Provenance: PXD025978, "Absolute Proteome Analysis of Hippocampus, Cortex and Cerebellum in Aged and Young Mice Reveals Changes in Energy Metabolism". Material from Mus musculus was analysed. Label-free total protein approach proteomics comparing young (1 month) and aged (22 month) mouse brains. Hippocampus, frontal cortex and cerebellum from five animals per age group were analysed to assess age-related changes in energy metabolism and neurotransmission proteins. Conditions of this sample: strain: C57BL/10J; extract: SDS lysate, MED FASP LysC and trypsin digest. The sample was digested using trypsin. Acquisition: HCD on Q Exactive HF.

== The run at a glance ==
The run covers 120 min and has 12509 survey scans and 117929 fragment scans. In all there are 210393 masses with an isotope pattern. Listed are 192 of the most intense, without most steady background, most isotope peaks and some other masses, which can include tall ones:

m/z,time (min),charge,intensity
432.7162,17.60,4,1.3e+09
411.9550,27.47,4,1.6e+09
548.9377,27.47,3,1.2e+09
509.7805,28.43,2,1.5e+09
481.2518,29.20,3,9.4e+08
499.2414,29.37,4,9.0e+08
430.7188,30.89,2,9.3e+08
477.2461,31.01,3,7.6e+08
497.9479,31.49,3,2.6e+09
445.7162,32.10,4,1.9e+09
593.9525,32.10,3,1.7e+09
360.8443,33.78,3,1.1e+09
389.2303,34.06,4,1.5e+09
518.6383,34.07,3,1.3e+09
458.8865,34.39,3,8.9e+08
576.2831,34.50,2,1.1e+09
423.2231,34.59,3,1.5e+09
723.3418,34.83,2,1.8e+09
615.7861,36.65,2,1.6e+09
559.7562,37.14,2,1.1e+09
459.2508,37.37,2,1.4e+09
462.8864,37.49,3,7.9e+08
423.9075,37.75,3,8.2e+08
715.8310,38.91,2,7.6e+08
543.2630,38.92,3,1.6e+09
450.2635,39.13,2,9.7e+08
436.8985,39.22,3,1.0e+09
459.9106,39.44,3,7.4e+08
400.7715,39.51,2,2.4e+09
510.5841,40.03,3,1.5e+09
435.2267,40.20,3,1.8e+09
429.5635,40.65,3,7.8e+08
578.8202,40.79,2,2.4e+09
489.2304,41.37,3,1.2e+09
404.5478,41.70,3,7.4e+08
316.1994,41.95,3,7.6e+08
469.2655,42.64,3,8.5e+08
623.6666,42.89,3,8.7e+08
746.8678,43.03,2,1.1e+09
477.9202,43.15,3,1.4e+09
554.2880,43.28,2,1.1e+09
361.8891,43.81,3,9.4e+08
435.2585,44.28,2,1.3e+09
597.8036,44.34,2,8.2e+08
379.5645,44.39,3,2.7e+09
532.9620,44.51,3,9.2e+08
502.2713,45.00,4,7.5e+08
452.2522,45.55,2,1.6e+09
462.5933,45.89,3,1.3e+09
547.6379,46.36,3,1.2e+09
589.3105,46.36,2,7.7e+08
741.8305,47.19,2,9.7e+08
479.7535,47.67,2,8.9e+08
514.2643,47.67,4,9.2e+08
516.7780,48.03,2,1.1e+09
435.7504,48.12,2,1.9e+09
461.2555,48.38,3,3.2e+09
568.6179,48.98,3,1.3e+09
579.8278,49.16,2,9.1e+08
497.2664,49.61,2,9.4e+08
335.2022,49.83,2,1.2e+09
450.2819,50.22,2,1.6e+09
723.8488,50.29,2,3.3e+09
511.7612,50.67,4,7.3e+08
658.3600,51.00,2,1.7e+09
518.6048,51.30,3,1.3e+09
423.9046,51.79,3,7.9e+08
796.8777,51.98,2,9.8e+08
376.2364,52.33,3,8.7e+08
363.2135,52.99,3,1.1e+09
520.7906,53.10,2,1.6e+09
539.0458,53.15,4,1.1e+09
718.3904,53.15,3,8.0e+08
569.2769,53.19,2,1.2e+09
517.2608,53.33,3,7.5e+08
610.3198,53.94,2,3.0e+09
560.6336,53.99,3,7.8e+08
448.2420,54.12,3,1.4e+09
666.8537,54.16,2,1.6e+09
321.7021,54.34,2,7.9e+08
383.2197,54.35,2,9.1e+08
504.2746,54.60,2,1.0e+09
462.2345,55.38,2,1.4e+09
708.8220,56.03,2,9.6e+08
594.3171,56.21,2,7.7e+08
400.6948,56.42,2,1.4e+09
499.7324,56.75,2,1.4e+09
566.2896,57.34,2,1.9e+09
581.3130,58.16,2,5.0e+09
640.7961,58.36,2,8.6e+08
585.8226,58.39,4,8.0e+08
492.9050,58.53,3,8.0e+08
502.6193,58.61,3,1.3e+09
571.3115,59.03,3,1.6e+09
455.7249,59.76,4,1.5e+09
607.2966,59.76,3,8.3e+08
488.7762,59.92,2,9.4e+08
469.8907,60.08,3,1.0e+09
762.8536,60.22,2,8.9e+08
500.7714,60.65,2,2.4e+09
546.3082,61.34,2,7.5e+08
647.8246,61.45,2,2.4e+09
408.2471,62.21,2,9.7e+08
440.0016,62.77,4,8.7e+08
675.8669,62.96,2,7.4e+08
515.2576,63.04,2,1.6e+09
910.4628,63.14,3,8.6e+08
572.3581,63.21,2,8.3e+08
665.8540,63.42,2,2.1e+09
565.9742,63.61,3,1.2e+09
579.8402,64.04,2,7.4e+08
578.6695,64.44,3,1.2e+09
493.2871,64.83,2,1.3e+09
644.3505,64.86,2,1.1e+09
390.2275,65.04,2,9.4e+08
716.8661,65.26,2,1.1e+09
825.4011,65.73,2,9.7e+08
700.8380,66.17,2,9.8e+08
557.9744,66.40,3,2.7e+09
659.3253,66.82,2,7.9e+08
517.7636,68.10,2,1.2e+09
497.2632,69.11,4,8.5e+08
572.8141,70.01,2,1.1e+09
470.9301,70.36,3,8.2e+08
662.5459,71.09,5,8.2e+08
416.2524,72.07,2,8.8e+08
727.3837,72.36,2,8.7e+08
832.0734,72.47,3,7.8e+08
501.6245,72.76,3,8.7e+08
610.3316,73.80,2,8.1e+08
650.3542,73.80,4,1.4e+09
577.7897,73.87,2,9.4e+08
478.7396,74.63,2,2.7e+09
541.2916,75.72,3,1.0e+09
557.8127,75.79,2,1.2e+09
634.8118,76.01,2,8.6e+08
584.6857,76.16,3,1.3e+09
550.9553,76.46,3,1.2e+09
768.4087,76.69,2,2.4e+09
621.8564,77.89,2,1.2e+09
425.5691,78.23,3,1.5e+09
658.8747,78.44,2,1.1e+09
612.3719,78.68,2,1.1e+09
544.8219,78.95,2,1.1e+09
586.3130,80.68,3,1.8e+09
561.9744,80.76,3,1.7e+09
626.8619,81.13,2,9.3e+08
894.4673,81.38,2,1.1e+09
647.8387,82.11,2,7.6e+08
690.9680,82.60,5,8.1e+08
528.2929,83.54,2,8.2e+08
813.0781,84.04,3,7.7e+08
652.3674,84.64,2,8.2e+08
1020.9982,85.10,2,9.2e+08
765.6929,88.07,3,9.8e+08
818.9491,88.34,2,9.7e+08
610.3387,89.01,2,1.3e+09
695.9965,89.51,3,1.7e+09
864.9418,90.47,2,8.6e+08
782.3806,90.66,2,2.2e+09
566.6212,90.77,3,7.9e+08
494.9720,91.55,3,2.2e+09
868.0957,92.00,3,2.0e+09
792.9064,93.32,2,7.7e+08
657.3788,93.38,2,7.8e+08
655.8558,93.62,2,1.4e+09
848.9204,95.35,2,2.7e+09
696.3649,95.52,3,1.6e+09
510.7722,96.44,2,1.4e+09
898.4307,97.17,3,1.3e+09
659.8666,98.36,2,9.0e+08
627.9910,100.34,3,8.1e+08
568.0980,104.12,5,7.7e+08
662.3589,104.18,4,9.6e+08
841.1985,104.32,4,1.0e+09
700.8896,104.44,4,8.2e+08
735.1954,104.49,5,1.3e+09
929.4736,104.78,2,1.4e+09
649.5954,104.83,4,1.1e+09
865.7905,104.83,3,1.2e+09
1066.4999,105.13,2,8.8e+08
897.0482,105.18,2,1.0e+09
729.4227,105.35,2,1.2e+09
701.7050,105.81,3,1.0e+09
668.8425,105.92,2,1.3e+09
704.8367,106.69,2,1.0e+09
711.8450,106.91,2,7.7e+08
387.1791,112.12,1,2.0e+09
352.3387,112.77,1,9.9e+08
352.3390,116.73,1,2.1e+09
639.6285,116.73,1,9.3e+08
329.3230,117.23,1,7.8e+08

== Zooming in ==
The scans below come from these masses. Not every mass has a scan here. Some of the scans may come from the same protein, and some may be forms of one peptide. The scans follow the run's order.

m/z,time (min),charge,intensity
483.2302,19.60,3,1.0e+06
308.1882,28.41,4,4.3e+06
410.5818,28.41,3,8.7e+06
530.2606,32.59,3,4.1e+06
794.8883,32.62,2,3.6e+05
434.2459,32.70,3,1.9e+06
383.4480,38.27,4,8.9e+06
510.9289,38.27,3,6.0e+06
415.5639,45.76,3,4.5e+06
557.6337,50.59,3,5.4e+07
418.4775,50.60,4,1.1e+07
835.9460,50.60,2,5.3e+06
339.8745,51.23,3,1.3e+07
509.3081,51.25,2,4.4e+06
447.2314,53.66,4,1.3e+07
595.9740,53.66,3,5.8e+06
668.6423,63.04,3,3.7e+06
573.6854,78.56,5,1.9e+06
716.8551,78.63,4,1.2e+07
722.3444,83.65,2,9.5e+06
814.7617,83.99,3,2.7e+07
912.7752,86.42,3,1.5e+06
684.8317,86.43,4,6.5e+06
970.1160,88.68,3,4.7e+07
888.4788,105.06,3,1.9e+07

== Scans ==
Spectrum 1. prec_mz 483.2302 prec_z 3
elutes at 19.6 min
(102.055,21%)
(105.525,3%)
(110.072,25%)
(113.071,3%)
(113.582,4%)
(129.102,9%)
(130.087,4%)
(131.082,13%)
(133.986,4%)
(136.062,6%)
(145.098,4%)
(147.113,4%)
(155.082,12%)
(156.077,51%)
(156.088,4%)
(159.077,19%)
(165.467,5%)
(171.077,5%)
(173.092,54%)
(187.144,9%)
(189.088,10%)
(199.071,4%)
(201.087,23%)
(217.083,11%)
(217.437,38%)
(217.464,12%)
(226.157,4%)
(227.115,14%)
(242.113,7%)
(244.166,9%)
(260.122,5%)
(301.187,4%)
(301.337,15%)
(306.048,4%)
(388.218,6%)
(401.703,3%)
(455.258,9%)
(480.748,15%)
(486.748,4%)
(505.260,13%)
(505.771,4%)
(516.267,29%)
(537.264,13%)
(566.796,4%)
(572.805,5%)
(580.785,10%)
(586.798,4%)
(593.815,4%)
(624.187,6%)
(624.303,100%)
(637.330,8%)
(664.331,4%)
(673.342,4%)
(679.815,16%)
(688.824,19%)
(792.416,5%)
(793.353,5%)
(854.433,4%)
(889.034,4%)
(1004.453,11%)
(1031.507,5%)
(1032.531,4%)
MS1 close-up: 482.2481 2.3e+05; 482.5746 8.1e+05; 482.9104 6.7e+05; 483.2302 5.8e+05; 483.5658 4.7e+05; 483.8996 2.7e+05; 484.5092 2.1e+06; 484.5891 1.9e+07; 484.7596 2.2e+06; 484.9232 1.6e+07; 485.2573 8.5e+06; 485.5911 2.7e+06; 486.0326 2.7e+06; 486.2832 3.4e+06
Assignments: 102.055 [Imm-E], 129.102 [y1-H2O], 130.087 [y1-NH3], 147.113 [y1], 155.082 [internal PG], 173.092 [a2], 189.088 [internal ES-CO], 199.071 [internal ES-H2O], 201.087 [b2], 217.083 [internal ES], 226.157 [y2-H2O], 244.166 [y2], 260.122 [a3], 301.187 [y3], 455.258 [y5], 480.748 [y9++], 516.267 [y10++], 580.785 [y11++], 624.303 [y12++], 679.815 [y13-H2O++], 688.824 [y13++]
Best hit: AESEAGERYPGGPK, near certain

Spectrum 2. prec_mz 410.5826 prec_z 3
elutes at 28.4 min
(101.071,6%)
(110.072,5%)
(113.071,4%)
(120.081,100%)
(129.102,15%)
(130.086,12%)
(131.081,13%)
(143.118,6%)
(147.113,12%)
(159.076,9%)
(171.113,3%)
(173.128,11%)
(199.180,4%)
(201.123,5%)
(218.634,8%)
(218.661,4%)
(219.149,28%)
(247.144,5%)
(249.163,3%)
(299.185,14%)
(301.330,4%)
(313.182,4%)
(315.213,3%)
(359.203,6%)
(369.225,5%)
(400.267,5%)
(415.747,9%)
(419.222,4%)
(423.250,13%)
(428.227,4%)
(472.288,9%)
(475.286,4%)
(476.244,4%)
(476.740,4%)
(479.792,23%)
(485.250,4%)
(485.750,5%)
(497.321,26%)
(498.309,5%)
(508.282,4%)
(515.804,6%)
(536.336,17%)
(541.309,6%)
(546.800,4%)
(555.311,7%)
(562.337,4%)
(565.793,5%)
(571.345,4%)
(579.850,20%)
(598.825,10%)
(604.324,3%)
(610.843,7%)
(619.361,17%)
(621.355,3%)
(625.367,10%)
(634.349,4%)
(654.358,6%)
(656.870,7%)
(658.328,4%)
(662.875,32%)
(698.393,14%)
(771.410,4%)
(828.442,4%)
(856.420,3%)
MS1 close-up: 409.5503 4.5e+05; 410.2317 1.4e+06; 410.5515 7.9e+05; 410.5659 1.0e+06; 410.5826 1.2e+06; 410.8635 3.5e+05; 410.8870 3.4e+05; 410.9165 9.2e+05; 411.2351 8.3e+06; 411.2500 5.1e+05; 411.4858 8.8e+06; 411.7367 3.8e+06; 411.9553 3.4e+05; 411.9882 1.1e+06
Assignments: 129.102 [y1-H2O], 130.086 [y1-NH3], 131.081 [a2], 147.113 [y1], 159.076 [b2], 315.213 [y5++], 423.250 [y7++], 479.792 [y8++], 536.336 [y9++], 579.850 [y10++]
Best hit: ASLISEGRRLK, near certain

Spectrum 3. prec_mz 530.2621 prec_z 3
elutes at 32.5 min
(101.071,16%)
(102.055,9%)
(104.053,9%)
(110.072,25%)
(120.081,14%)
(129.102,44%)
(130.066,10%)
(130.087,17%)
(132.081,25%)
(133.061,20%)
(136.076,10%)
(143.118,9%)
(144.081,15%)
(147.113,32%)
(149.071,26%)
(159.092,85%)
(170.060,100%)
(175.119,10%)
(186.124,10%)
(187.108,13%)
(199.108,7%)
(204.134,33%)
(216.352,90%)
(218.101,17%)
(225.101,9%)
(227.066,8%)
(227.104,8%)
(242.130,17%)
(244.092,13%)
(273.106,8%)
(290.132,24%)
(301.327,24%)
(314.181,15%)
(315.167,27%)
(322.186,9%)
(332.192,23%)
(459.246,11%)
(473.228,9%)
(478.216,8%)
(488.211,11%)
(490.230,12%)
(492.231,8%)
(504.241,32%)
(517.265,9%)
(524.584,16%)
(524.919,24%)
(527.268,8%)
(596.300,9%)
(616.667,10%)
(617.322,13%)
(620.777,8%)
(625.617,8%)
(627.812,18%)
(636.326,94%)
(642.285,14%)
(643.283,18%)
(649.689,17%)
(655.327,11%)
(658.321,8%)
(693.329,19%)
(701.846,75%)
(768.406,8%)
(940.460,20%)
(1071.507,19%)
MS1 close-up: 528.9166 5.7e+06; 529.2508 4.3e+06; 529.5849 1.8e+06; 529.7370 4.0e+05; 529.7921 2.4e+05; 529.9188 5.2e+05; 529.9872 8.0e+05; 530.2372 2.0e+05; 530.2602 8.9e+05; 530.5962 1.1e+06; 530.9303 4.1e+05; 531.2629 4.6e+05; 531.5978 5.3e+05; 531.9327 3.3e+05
Assignments: 101.071 [Imm-Q], 104.053 [Imm-M], 129.102 [y1-H2O], 130.087 [y1-NH3], 147.113 [y1], 159.092 [Imm-W], 186.124 [y2-H2O], 187.108 [y2-NH3], 204.134 [y2], 244.092 [internal DQ], 290.132 [a2], 314.181 [y3-H2O], 315.167 [y3-NH3], 332.192 [y3], 478.216 [b8-NH3++], 504.241 [y5], 524.584 [parent-NH3+++], 524.919 [parent-NH3+++ iso1], 617.322 [y6], 620.777 [b11-NH3++], 627.812 [y12-NH3++], 636.326 [y12++], 701.846 [y13++]
Best hit: WMGNRAQQLGDQGK, near certain

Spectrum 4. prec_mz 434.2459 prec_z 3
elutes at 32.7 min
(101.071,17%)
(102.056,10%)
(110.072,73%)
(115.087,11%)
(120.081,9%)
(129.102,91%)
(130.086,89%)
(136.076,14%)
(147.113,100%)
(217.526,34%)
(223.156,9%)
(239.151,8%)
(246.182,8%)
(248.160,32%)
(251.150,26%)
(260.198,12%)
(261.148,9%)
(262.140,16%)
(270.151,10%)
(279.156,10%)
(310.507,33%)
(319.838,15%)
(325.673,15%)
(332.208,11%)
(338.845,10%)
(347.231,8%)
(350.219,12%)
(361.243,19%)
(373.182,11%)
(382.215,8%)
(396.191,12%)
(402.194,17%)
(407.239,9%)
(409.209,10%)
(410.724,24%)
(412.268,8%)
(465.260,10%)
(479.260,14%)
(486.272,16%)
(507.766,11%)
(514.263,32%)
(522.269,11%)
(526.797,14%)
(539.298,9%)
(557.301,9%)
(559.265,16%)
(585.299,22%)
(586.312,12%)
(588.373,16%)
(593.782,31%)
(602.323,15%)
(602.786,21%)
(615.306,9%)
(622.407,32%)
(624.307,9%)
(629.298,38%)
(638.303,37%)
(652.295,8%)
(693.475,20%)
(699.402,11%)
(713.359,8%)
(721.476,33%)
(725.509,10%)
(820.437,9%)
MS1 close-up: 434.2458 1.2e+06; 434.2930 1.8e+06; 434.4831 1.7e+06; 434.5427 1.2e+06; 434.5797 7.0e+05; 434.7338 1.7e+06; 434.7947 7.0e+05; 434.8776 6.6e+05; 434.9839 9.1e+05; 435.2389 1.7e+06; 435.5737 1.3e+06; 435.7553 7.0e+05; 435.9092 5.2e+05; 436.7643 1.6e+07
Assignments: 101.071 [Imm-Q], 102.056 [Imm-E], 120.081 [b2-NH3++], 129.102 [y1-H2O], 130.086 [y1-NH3], 147.113 [y1], 239.151 [b2-NH3], 260.198 [y2], 361.243 [y3], 486.272 [a4], 514.263 [b4], 585.299 [b5], 588.373 [y5], 699.402 [y6-NH3], 713.359 [b6]
Best hit: VREEAQNLTLK, near certain

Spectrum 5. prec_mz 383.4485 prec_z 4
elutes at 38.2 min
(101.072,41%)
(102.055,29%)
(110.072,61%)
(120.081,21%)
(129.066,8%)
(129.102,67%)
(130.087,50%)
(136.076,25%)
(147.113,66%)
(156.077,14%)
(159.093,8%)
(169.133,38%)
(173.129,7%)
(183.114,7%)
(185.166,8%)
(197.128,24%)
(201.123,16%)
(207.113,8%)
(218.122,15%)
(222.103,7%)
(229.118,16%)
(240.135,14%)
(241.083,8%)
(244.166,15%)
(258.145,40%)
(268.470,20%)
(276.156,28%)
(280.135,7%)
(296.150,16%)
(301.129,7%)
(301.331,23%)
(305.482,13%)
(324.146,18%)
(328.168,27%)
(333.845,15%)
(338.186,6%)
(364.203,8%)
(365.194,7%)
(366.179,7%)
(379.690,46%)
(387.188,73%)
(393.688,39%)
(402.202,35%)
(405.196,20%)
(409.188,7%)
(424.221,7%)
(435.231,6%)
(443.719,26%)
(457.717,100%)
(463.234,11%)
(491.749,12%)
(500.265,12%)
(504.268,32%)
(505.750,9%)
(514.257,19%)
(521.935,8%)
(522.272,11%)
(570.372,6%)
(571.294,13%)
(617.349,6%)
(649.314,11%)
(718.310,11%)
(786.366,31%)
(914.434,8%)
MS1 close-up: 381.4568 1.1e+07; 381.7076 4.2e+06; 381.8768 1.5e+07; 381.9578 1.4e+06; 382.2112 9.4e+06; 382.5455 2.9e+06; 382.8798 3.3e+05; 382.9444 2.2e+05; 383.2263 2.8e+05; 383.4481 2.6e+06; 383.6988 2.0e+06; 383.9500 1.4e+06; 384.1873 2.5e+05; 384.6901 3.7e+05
Assignments: 101.072 [Imm-Q], 102.055 [Imm-E], 110.072 [Imm-H], 129.102 [y1-H2O], 130.087 [y1-NH3], 147.113 [y1], 159.093 [Imm-W], 169.133 [a2], 197.128 [b2], 201.123 [internal VE-CO], 229.118 [internal VE], 258.145 [y2-H2O], 276.156 [y2], 296.150 [internal HW-CO], 305.482 [b7+++], 324.146 [internal HW], 364.203 [y6-H2O++], 366.179 [internal VEH], 387.188 [y3-H2O], 393.688 [b6++], 405.196 [y3], 457.717 [b7++], 463.234 [b4], 504.268 [y4], 505.750 [b8-NH3++], 514.257 [b8++], 617.349 [y5], 649.314 [b5], 786.366 [b6], 914.434 [b7]
Best hit: PVEHWHQLVEEK, near certain

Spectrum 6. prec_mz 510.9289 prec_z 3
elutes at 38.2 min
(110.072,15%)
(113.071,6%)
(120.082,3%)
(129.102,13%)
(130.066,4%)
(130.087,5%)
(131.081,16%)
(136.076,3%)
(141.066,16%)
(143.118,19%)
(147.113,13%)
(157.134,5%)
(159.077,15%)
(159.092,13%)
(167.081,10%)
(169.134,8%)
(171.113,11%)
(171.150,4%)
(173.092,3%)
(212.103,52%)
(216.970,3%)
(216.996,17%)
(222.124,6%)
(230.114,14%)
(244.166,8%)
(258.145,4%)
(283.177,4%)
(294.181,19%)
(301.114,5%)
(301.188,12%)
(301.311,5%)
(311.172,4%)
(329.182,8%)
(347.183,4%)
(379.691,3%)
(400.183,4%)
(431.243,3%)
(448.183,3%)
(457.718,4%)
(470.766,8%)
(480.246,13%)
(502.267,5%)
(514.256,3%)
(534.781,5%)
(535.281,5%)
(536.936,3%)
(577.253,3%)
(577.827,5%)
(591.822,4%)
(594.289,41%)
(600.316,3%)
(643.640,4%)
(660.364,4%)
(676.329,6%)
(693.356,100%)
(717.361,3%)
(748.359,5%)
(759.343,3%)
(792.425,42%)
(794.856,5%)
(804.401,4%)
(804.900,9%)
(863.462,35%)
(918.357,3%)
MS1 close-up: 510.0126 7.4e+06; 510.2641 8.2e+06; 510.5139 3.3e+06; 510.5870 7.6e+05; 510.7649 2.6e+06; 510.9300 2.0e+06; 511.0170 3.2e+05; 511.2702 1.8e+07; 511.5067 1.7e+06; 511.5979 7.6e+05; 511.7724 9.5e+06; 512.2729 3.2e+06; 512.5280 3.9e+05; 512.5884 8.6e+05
Same neutral mass as scan 5, at another charge and at about the same time. Shared peaks include that scan's b7++, b8++ and y1.
Assignments: 110.072 [Imm-H], 129.102 [y1-H2O], 130.066 [y2-NH3++], 130.087 [y1-NH3], 147.113 [y1], 159.092 [Imm-W], 169.134 [a2], 258.145 [y2-H2O], 457.718 [b7++], 514.256 [b8++], 534.781 [y8++], 535.281 [y8++ iso1], 600.316 [y5-NH3], 717.361 [y11++]
Best hit: PVEHWHQLVEEK, toss-up

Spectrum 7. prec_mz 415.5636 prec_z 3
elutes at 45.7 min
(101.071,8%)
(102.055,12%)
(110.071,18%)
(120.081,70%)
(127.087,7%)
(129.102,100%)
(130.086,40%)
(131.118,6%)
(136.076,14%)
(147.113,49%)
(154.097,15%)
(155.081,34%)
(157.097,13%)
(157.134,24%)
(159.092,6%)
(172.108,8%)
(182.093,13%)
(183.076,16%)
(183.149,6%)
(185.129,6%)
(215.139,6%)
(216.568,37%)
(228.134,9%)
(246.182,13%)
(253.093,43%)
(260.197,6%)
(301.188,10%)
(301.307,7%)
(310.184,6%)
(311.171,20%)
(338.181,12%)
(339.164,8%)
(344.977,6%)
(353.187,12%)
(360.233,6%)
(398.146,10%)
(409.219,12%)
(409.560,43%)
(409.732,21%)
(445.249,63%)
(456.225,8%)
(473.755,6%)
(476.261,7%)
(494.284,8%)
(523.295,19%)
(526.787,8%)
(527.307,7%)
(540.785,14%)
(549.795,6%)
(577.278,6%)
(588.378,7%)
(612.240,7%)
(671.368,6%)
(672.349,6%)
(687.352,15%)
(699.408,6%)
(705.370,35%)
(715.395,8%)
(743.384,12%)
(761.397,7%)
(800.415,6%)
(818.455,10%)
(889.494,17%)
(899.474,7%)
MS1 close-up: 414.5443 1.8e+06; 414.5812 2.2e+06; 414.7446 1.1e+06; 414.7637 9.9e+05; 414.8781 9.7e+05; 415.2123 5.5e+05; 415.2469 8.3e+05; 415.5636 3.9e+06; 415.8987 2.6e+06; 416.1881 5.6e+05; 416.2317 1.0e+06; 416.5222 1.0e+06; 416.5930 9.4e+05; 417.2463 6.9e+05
Assignments: 101.071 [a1], 102.055 [Imm-E], 129.102 [y1-H2O], 130.086 [y1-NH3], 147.113 [y1], 157.097 [internal GV], 157.134 [internal AI-CO], 172.108 [a2], 182.093 [b2-H2O], 183.076 [b2-NH3], 185.129 [internal AI], 228.134 [internal AGV], 338.181 [b4-H2O], 339.164 [b4-NH3], 353.187 [y6++], 409.219 [b5-H2O], 409.560 [parent-H2O+++], 409.732 [y7++], 445.249 [y8++], 476.261 [b10-H2O++], 523.295 [y10++], 540.785 [b11-H2O++], 549.795 [b11++], 687.352 [y6-H2O], 705.370 [y6], 818.455 [y7], 889.494 [y8]
Best hit: QAGVAIGRLCEK, very likely

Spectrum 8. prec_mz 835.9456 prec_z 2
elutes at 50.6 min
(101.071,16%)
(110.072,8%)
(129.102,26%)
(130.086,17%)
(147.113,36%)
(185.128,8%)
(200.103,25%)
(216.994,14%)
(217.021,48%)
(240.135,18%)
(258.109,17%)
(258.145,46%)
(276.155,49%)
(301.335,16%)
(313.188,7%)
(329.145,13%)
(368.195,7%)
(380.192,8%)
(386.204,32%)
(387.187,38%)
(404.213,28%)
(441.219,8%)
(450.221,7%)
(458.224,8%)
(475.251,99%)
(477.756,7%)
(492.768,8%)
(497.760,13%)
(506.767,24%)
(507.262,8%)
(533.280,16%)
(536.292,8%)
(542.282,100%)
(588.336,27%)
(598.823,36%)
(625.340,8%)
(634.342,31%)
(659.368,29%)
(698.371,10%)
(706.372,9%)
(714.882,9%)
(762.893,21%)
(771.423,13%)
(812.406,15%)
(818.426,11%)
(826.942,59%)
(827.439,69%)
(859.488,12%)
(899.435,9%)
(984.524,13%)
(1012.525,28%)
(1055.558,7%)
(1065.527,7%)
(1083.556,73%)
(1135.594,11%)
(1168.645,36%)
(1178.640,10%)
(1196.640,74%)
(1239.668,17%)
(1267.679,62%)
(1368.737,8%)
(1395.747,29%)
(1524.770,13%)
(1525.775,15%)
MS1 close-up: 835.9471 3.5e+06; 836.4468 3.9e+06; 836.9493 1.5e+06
Assignments: 101.071 [Imm-Q], 110.072 [Imm-H], 129.102 [y1-H2O], 130.086 [y1-NH3], 147.113 [y1], 185.128 [internal IA], 200.103 [internal AQ], 258.109 [internal QE], 258.145 [y2-H2O], 276.155 [y2], 313.188 [internal IAQ], 329.145 [internal AQE], 380.192 [b3], 386.204 [y3-H2O], 387.187 [y3-NH3], 404.213 [y3], 441.219 [b7-H2O++], 450.221 [b7++], 458.224 [y4-NH3], 475.251 [y4], 497.760 [b8-H2O++], 506.767 [b8++], 533.280 [b9-H2O++], 536.292 [b4], 542.282 [b9++], 588.336 [y5], 598.823 [b10++], 625.340 [b11-H2O++], 634.342 [b11++], 659.368 [y6], 698.371 [b12++], 706.372 [y12-NH3++], 714.882 [y12++], 762.893 [b13++], 771.423 [y13++], 812.406 [b6], 826.942 [parent-H2O++], 827.439 [parent-NH3++], 859.488 [y8], 899.435 [b7], 984.524 [a8], 1012.525 [b8], 1055.558 [a9], 1083.556 [b9], 1135.594 [y10], 1168.645 [a10], 1178.640 [b10-H2O], 1196.640 [b10], 1267.679 [b11], 1395.747 [b12], 1524.770 [b13], 1525.775 [b13 iso1]
Best hit: ELHRFESIAIAQEK, near certain

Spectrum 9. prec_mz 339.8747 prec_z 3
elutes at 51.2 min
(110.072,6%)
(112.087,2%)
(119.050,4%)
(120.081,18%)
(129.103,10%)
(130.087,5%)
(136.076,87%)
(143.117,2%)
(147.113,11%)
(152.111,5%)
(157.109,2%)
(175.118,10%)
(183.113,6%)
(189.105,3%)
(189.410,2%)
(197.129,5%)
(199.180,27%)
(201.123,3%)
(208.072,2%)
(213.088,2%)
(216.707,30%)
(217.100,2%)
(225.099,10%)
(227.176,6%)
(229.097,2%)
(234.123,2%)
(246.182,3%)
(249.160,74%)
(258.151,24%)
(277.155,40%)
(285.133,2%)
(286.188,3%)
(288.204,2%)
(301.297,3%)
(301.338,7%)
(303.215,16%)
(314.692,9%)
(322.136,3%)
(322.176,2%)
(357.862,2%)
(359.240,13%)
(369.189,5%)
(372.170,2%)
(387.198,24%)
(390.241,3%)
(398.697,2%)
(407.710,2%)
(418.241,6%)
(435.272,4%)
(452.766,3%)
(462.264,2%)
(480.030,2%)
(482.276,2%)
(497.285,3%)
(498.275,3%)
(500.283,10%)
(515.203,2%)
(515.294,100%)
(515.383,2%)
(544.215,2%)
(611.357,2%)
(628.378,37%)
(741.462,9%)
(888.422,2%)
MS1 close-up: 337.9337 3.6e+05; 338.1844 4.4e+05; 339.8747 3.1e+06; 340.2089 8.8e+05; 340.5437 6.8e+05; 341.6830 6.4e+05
Assignments: 112.087 [Imm-R-NH3], 129.103 [y1-H2O], 130.087 [y1-NH3], 136.076 [Imm-Y], 147.113 [y1], 152.111 [y2++], 199.180 [internal LL-CO], 213.088 [internal PD], 227.176 [internal LL], 249.160 [a2], 258.151 [y4++], 277.155 [b2], 286.188 [y2-NH3], 303.215 [y2], 314.692 [y5++], 369.189 [internal PDR], 390.241 [b3], 418.241 [y3], 452.766 [y7++], 482.276 [internal LPDR], 497.285 [y4-H2O], 515.294 [y4], 611.357 [y5-NH3], 628.378 [y5], 741.462 [y6]
Best hit: IYLLPDRK, near certain

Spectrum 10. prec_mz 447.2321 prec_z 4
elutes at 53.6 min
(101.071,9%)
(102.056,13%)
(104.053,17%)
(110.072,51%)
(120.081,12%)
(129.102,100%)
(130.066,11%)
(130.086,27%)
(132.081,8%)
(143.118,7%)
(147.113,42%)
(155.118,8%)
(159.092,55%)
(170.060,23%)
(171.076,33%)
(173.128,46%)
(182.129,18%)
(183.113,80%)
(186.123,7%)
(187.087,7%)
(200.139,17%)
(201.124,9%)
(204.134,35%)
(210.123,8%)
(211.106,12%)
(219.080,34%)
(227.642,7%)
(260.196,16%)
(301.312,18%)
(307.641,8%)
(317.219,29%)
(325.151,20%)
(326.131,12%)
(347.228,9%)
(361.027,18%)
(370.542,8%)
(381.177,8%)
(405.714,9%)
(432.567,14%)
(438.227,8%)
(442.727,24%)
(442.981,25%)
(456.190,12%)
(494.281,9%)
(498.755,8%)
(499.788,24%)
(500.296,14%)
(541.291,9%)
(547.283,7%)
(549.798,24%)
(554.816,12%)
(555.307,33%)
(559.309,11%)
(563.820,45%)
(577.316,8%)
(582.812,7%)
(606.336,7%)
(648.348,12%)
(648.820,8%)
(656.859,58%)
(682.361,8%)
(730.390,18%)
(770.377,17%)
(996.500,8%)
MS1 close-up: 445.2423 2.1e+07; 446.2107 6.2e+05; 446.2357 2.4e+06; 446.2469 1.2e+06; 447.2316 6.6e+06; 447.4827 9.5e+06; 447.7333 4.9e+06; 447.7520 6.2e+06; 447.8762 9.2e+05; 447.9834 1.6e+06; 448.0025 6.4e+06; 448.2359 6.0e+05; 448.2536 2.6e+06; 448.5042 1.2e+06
Assignments: 101.071 [a1], 104.053 [Imm-M], 110.072 [Imm-H], 129.102 [y1-H2O], 130.086 [y1-NH3], 147.113 [y1], 159.092 [Imm-W], 186.123 [y2-H2O], 200.139 [a2], 204.134 [y2], 210.123 [b2-H2O], 211.106 [b2-NH3], 227.642 [y4++], 317.219 [y3], 325.151 [b3-H2O], 326.131 [b3-NH3], 442.727 [parent-H2O++++], 442.981 [parent-NH3++++], 456.190 [b4-H2O], 499.788 [y9++], 554.816 [y10-H2O++], 555.307 [y10-NH3++], 563.820 [y10++], 648.348 [y11-NH3++], 656.859 [y11++]
Best hit: QVDMWQTRVSTHLGK, near certain

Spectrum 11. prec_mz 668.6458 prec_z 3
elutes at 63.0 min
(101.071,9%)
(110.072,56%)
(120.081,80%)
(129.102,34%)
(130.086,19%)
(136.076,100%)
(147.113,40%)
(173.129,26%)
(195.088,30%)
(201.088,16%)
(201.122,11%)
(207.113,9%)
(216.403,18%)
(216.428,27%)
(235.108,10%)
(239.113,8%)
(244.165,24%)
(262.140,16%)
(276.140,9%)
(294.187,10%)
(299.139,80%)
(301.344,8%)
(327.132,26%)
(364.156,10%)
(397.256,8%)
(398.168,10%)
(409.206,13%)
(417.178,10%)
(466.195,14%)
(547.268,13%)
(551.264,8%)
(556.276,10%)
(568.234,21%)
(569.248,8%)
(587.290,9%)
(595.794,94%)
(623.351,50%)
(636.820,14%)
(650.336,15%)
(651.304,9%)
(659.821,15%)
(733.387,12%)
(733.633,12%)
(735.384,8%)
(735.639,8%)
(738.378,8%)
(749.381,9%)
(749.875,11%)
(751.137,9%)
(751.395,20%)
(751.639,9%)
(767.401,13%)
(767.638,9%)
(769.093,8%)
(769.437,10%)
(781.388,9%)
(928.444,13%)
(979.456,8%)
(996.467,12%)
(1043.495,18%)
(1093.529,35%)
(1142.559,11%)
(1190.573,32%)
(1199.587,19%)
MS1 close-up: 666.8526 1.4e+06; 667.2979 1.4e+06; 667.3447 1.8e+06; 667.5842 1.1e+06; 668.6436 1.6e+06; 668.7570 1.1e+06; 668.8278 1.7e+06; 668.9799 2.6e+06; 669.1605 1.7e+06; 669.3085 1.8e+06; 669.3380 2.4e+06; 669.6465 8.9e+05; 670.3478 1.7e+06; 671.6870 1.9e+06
Assignments: 110.072 [Imm-H], 129.102 [y1-H2O], 130.086 [y1-NH3], 136.076 [Imm-Y], 147.113 [y1], 201.088 [internal AE], 207.113 [internal YA-CO], 235.108 [internal YA], 299.139 [a2], 327.132 [b2], 397.256 [y3], 398.168 [b3], 417.178 [internal AELC], 547.268 [y10++], 568.234 [internal PPGNSD], 595.794 [y11++], 623.351 [y5], 738.378 [y6], 979.456 [y9-NH3], 996.467 [y9], 1093.529 [y10], 1190.573 [y11]
Best hit: YYAELCAPPGNSDPEHLK, near certain

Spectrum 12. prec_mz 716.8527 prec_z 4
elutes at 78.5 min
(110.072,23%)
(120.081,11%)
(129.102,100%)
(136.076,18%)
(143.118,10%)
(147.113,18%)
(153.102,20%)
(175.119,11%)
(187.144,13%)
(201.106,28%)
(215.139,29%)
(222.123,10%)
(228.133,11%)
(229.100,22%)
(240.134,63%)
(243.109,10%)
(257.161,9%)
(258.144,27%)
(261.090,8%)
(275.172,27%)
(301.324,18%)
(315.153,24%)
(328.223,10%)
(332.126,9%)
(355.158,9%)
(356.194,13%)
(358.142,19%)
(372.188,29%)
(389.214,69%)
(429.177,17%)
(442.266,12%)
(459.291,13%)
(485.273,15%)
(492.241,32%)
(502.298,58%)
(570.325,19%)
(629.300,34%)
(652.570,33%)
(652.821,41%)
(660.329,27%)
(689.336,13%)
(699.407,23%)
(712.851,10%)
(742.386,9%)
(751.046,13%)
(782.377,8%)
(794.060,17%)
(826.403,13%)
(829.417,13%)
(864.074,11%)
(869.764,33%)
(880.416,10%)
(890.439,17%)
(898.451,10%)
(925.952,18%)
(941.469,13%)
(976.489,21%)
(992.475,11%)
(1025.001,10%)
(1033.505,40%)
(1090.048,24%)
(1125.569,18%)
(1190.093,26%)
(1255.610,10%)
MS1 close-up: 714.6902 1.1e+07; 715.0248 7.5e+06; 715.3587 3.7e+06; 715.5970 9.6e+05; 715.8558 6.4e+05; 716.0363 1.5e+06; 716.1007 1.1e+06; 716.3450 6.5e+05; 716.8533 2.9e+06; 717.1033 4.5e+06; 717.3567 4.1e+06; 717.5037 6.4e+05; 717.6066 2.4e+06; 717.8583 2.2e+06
Assignments: 110.072 [Imm-H], 120.081 [Imm-F], 136.076 [Imm-Y], 175.119 [y1], 240.134 [b2-H2O], 258.144 [b2], 315.153 [y5++], 332.126 [internal MEA], 358.142 [internal EPM], 429.177 [internal PMEA], 492.241 [y4], 629.300 [y5], 652.570 [y23++++], 652.821 [y23++++ iso1], 689.336 [y18+++], 742.386 [y6], 782.377 [b7-NH3], 826.403 [y14++], 829.417 [y7], 869.764 [y23+++], 880.416 [b16++], 890.439 [y15++], 925.952 [y16++], 976.489 [y17++], 992.475 [y8], 1025.001 [y18-NH3++], 1033.505 [y18++], 1090.048 [y19++], 1125.569 [y20++], 1190.093 [y21++], 1255.610 [y22++]
Best hit: KEPMEALNTAQGARDFIYSLHSTER, near certain

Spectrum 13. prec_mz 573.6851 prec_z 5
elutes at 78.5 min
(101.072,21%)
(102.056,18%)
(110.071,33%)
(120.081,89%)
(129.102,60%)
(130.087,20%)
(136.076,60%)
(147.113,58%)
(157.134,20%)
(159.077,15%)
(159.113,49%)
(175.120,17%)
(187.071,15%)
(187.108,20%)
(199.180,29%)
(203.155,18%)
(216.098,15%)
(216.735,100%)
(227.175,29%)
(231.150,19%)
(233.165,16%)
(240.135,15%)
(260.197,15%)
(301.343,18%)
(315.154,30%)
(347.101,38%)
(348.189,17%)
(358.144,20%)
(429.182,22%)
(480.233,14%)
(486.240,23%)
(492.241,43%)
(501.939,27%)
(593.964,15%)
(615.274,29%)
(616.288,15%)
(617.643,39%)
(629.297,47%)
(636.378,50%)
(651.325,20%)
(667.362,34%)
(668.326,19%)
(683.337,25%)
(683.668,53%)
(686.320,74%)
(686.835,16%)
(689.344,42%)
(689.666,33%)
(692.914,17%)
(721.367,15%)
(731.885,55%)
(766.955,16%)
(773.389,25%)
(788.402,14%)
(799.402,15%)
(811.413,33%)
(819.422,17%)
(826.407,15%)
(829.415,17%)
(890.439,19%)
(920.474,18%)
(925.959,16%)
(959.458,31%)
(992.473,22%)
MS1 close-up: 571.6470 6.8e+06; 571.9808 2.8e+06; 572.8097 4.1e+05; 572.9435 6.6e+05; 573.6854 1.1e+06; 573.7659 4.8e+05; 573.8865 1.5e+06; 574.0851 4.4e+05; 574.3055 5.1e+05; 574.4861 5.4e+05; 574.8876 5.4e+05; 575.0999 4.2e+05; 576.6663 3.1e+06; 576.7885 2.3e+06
Same neutral mass as scan 12, in a different charge state and at about the same time. Recurring here: that scan's y5, y5++, y7, y8, y14++, y15++, y16++ and y18+++.
Assignments: 101.072 [Imm-Q], 102.056 [Imm-E], 110.071 [Imm-H], 120.081 [Imm-F], 136.076 [Imm-Y], 175.120 [y1], 240.135 [b2-H2O], 315.154 [y5++], 358.144 [internal EPM], 429.182 [internal PMEA], 486.240 [b4], 492.241 [y4], 593.964 [y15+++], 615.274 [b5], 617.643 [y16+++], 629.297 [y5], 651.325 [y17+++], 686.320 [b6], 689.344 [y18+++], 799.402 [b7], 811.413 [y7-H2O], 826.407 [y14++], 829.415 [y7], 890.439 [y15++], 925.959 [y16++], 992.473 [y8]
Best hit: KEPMEALNTAQGARDFIYSLHSTER, near certain

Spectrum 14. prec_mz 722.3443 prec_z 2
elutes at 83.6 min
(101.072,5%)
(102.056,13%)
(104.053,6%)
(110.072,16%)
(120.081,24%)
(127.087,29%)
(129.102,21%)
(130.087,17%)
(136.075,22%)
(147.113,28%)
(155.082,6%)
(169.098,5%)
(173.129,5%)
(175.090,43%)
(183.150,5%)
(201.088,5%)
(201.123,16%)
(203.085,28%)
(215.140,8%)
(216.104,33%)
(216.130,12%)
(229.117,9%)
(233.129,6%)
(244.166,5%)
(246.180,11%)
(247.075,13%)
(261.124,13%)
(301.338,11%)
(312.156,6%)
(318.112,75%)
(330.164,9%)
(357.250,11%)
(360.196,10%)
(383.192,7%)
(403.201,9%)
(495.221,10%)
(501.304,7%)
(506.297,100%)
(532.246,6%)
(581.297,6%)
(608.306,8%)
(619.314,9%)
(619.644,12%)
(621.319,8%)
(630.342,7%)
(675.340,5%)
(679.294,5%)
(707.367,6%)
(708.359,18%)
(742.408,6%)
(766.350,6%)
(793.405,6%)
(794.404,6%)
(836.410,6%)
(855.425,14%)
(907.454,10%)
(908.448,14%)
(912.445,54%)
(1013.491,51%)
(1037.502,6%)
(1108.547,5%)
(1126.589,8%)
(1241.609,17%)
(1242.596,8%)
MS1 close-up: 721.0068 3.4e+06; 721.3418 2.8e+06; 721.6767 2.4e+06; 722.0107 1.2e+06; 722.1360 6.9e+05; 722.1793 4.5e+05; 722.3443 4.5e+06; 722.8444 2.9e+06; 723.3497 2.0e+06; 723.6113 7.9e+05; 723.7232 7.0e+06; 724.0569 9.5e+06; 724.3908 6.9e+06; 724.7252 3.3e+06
Assignments: 104.053 [Imm-M], 120.081 [Imm-F], 129.102 [y1-H2O], 130.087 [y1-NH3], 136.075 [Imm-Y], 147.113 [y1], 175.090 [a2], 201.123 [internal DL-CO], 203.085 [b2], 215.140 [internal LT], 229.117 [internal DL], 233.129 [internal PY-CO], 246.180 [y2], 247.075 [internal MD], 261.124 [internal PY], 312.156 [internal DLT-H2O], 318.112 [b3], 330.164 [internal DLT], 506.297 [y4], 532.246 [b5], 621.319 [y5], 708.359 [y6], 855.425 [y7], 912.445 [y8], 1013.491 [y9], 1126.589 [y10], 1241.609 [y11]
Best hit: AMDLTGFSDPYVK, near certain

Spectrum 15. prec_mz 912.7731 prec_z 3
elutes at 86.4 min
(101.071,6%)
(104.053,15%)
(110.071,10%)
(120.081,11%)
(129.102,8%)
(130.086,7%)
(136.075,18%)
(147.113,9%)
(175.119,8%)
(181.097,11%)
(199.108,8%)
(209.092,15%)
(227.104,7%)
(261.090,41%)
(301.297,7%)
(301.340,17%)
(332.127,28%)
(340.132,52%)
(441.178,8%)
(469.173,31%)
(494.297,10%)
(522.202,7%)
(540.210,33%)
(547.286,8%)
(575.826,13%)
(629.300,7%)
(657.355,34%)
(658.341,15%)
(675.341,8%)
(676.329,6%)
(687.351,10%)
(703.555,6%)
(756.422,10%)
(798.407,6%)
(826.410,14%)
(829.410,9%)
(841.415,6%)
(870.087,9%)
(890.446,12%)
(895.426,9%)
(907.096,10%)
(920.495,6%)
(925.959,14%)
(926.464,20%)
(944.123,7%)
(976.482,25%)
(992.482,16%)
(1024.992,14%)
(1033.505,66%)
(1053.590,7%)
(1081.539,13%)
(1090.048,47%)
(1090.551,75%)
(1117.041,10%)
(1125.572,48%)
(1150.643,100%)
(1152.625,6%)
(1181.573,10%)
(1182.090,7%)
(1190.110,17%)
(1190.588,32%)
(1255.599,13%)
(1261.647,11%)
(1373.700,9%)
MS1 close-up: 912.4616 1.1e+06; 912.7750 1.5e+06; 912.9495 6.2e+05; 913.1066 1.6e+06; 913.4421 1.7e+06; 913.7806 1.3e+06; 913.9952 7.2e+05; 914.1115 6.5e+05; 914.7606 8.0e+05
Against scan 12, this peptide measures about 128.08 Da lighter. Shared peaks include scan 12's y15++, y16++, y17++, y18++, y19++, y20++, y21++ and y22++.
Assignments: 101.071 [Imm-Q], 104.053 [Imm-M], 110.071 [Imm-H], 120.081 [Imm-F], 136.075 [Imm-Y], 175.119 [y1], 199.108 [a2], 209.092 [b2-H2O], 227.104 [b2], 261.090 [internal ME], 332.127 [internal MEA], 340.132 [b3-H2O], 469.173 [b4-H2O], 540.210 [b5-H2O], 629.300 [y5], 675.341 [y11-H2O++], 676.329 [b13-H2O++], 826.410 [y14++], 829.410 [y7], 890.446 [y15++], 907.096 [parent-NH3+++], 925.959 [y16++], 926.464 [y16++ iso1], 976.482 [y17++], 992.482 [y8], 1024.992 [y18-NH3++], 1033.505 [y18++], 1081.539 [y19-NH3++], 1090.048 [y19++], 1090.551 [y19++ iso1], 1117.041 [y20-NH3++], 1125.572 [y20++], 1181.573 [y21-NH3++], 1190.110 [y21++], 1255.599 [y22++]
Best hit: EPMEALNTAQGARDFIYSLHSTER, near certain

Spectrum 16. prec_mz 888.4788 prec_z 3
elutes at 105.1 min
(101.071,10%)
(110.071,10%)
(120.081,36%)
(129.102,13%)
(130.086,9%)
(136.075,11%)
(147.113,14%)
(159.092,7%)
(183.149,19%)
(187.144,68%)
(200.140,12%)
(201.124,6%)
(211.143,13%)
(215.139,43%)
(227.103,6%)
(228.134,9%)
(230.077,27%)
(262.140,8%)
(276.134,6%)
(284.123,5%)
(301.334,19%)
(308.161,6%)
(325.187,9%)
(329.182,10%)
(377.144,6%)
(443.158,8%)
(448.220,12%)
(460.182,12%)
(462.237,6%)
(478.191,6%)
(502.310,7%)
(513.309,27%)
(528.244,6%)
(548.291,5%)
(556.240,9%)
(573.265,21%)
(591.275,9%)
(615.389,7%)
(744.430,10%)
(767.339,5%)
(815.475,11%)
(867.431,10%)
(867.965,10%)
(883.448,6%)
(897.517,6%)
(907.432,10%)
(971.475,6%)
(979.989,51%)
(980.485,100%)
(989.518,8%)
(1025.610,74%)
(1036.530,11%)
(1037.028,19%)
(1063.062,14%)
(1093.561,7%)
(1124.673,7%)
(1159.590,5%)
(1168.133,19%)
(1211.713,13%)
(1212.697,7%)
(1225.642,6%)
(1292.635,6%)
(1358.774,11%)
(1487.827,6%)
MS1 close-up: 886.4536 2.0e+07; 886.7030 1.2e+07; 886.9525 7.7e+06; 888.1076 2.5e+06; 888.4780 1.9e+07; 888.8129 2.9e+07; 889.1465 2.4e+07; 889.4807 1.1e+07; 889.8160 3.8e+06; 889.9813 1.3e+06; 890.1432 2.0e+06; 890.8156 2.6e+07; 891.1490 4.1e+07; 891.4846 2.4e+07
Assignments: 101.071 [Imm-Q], 120.081 [Imm-F], 129.102 [y1-H2O], 130.086 [y1-NH3], 147.113 [y1], 183.149 [internal PI-CO], 187.144 [a2], 200.140 [internal LN-CO], 211.143 [internal PI], 215.139 [b2], 228.134 [internal LN], 276.134 [internal FQ], 325.187 [internal LNP], 329.182 [b3], 462.237 [internal QFSV], 502.310 [y4], 513.309 [y9++], 615.389 [y5], 744.430 [y6], 815.475 [y7], 989.518 [y17++], 1025.610 [y9], 1063.062 [y18++], 1124.673 [y10], 1159.590 [b10-H2O], 1168.133 [y20++], 1211.713 [y11], 1358.774 [y12]
Best hit: TLNPIFNETFQFSVPLAELAQRK, near certain

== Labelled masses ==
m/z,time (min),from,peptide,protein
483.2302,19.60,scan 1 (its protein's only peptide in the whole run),AESEAGERYPGGPK,Sorbs1 (rests on one peptide)
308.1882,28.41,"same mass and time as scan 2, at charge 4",ASLISEGRRLK,Syt3
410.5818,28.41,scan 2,ASLISEGRRLK,Syt3
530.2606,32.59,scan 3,WMGNRAQQLGDQGK,Pgm2
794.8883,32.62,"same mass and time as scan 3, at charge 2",WMGNRAQQLGDQGK,Pgm2
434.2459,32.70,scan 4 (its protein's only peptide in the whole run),VREEAQNLTLK,Clasp2 (or a close relative) (rests on one peptide)
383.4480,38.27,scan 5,PVEHWHQLVEEK,Syt3
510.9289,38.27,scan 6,PVEHWHQLVEEK (uncertain),"Syt3, if the peptide is right"
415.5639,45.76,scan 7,QAGVAIGRLCEK,Phf5a
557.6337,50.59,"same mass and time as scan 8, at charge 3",ELHRFESIAIAQEK,Tmem65
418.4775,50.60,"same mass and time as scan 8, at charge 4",ELHRFESIAIAQEK,Tmem65
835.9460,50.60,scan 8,ELHRFESIAIAQEK,Tmem65
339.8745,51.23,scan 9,IYLLPDRK,Syt3 (or a close relative)
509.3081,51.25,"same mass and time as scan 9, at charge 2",IYLLPDRK,Syt3 (or a close relative)
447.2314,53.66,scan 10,QVDMWQTRVSTHLGK,Tmem65
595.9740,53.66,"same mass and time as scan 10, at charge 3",QVDMWQTRVSTHLGK,Tmem65
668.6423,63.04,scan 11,YYAELCAPPGNSDPEHLK,Pgm2
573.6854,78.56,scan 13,KEPMEALNTAQGARDFIYSLHSTER,Tmem65
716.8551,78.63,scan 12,KEPMEALNTAQGARDFIYSLHSTER,Tmem65
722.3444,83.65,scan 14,AMDLTGFSDPYVK,Syt3
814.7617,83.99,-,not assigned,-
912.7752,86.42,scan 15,EPMEALNTAQGARDFIYSLHSTER,Tmem65
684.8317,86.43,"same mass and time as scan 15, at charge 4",EPMEALNTAQGARDFIYSLHSTER,Tmem65
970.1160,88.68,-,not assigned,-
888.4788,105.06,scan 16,TLNPIFNETFQFSVPLAELAQRK,Syt3

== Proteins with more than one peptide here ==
- Scans 2, 5, 9, 14 and 16: 5 peptides of Synaptotagmin-3 (Syt3, O35681). These scans cover residues 338-345, 356-378, 457-480 and 557-568 of its 587 residues. 1 of the peptides could also come from a close relative. Scan 6 may belong here too.
- Scans 3 and 11: 2 peptides of Phosphopentomutase (Pgm2, Q7TSV4). These scans cover residues 412-425 and 576-593 of its 620 residues.
- Scans 8, 10, 12, 13 and 15: 4 peptides of Transmembrane protein 65 (Tmem65, Q4VAE3). These scans cover residues 54-78, 84-97 and 189-203 of its 234 residues.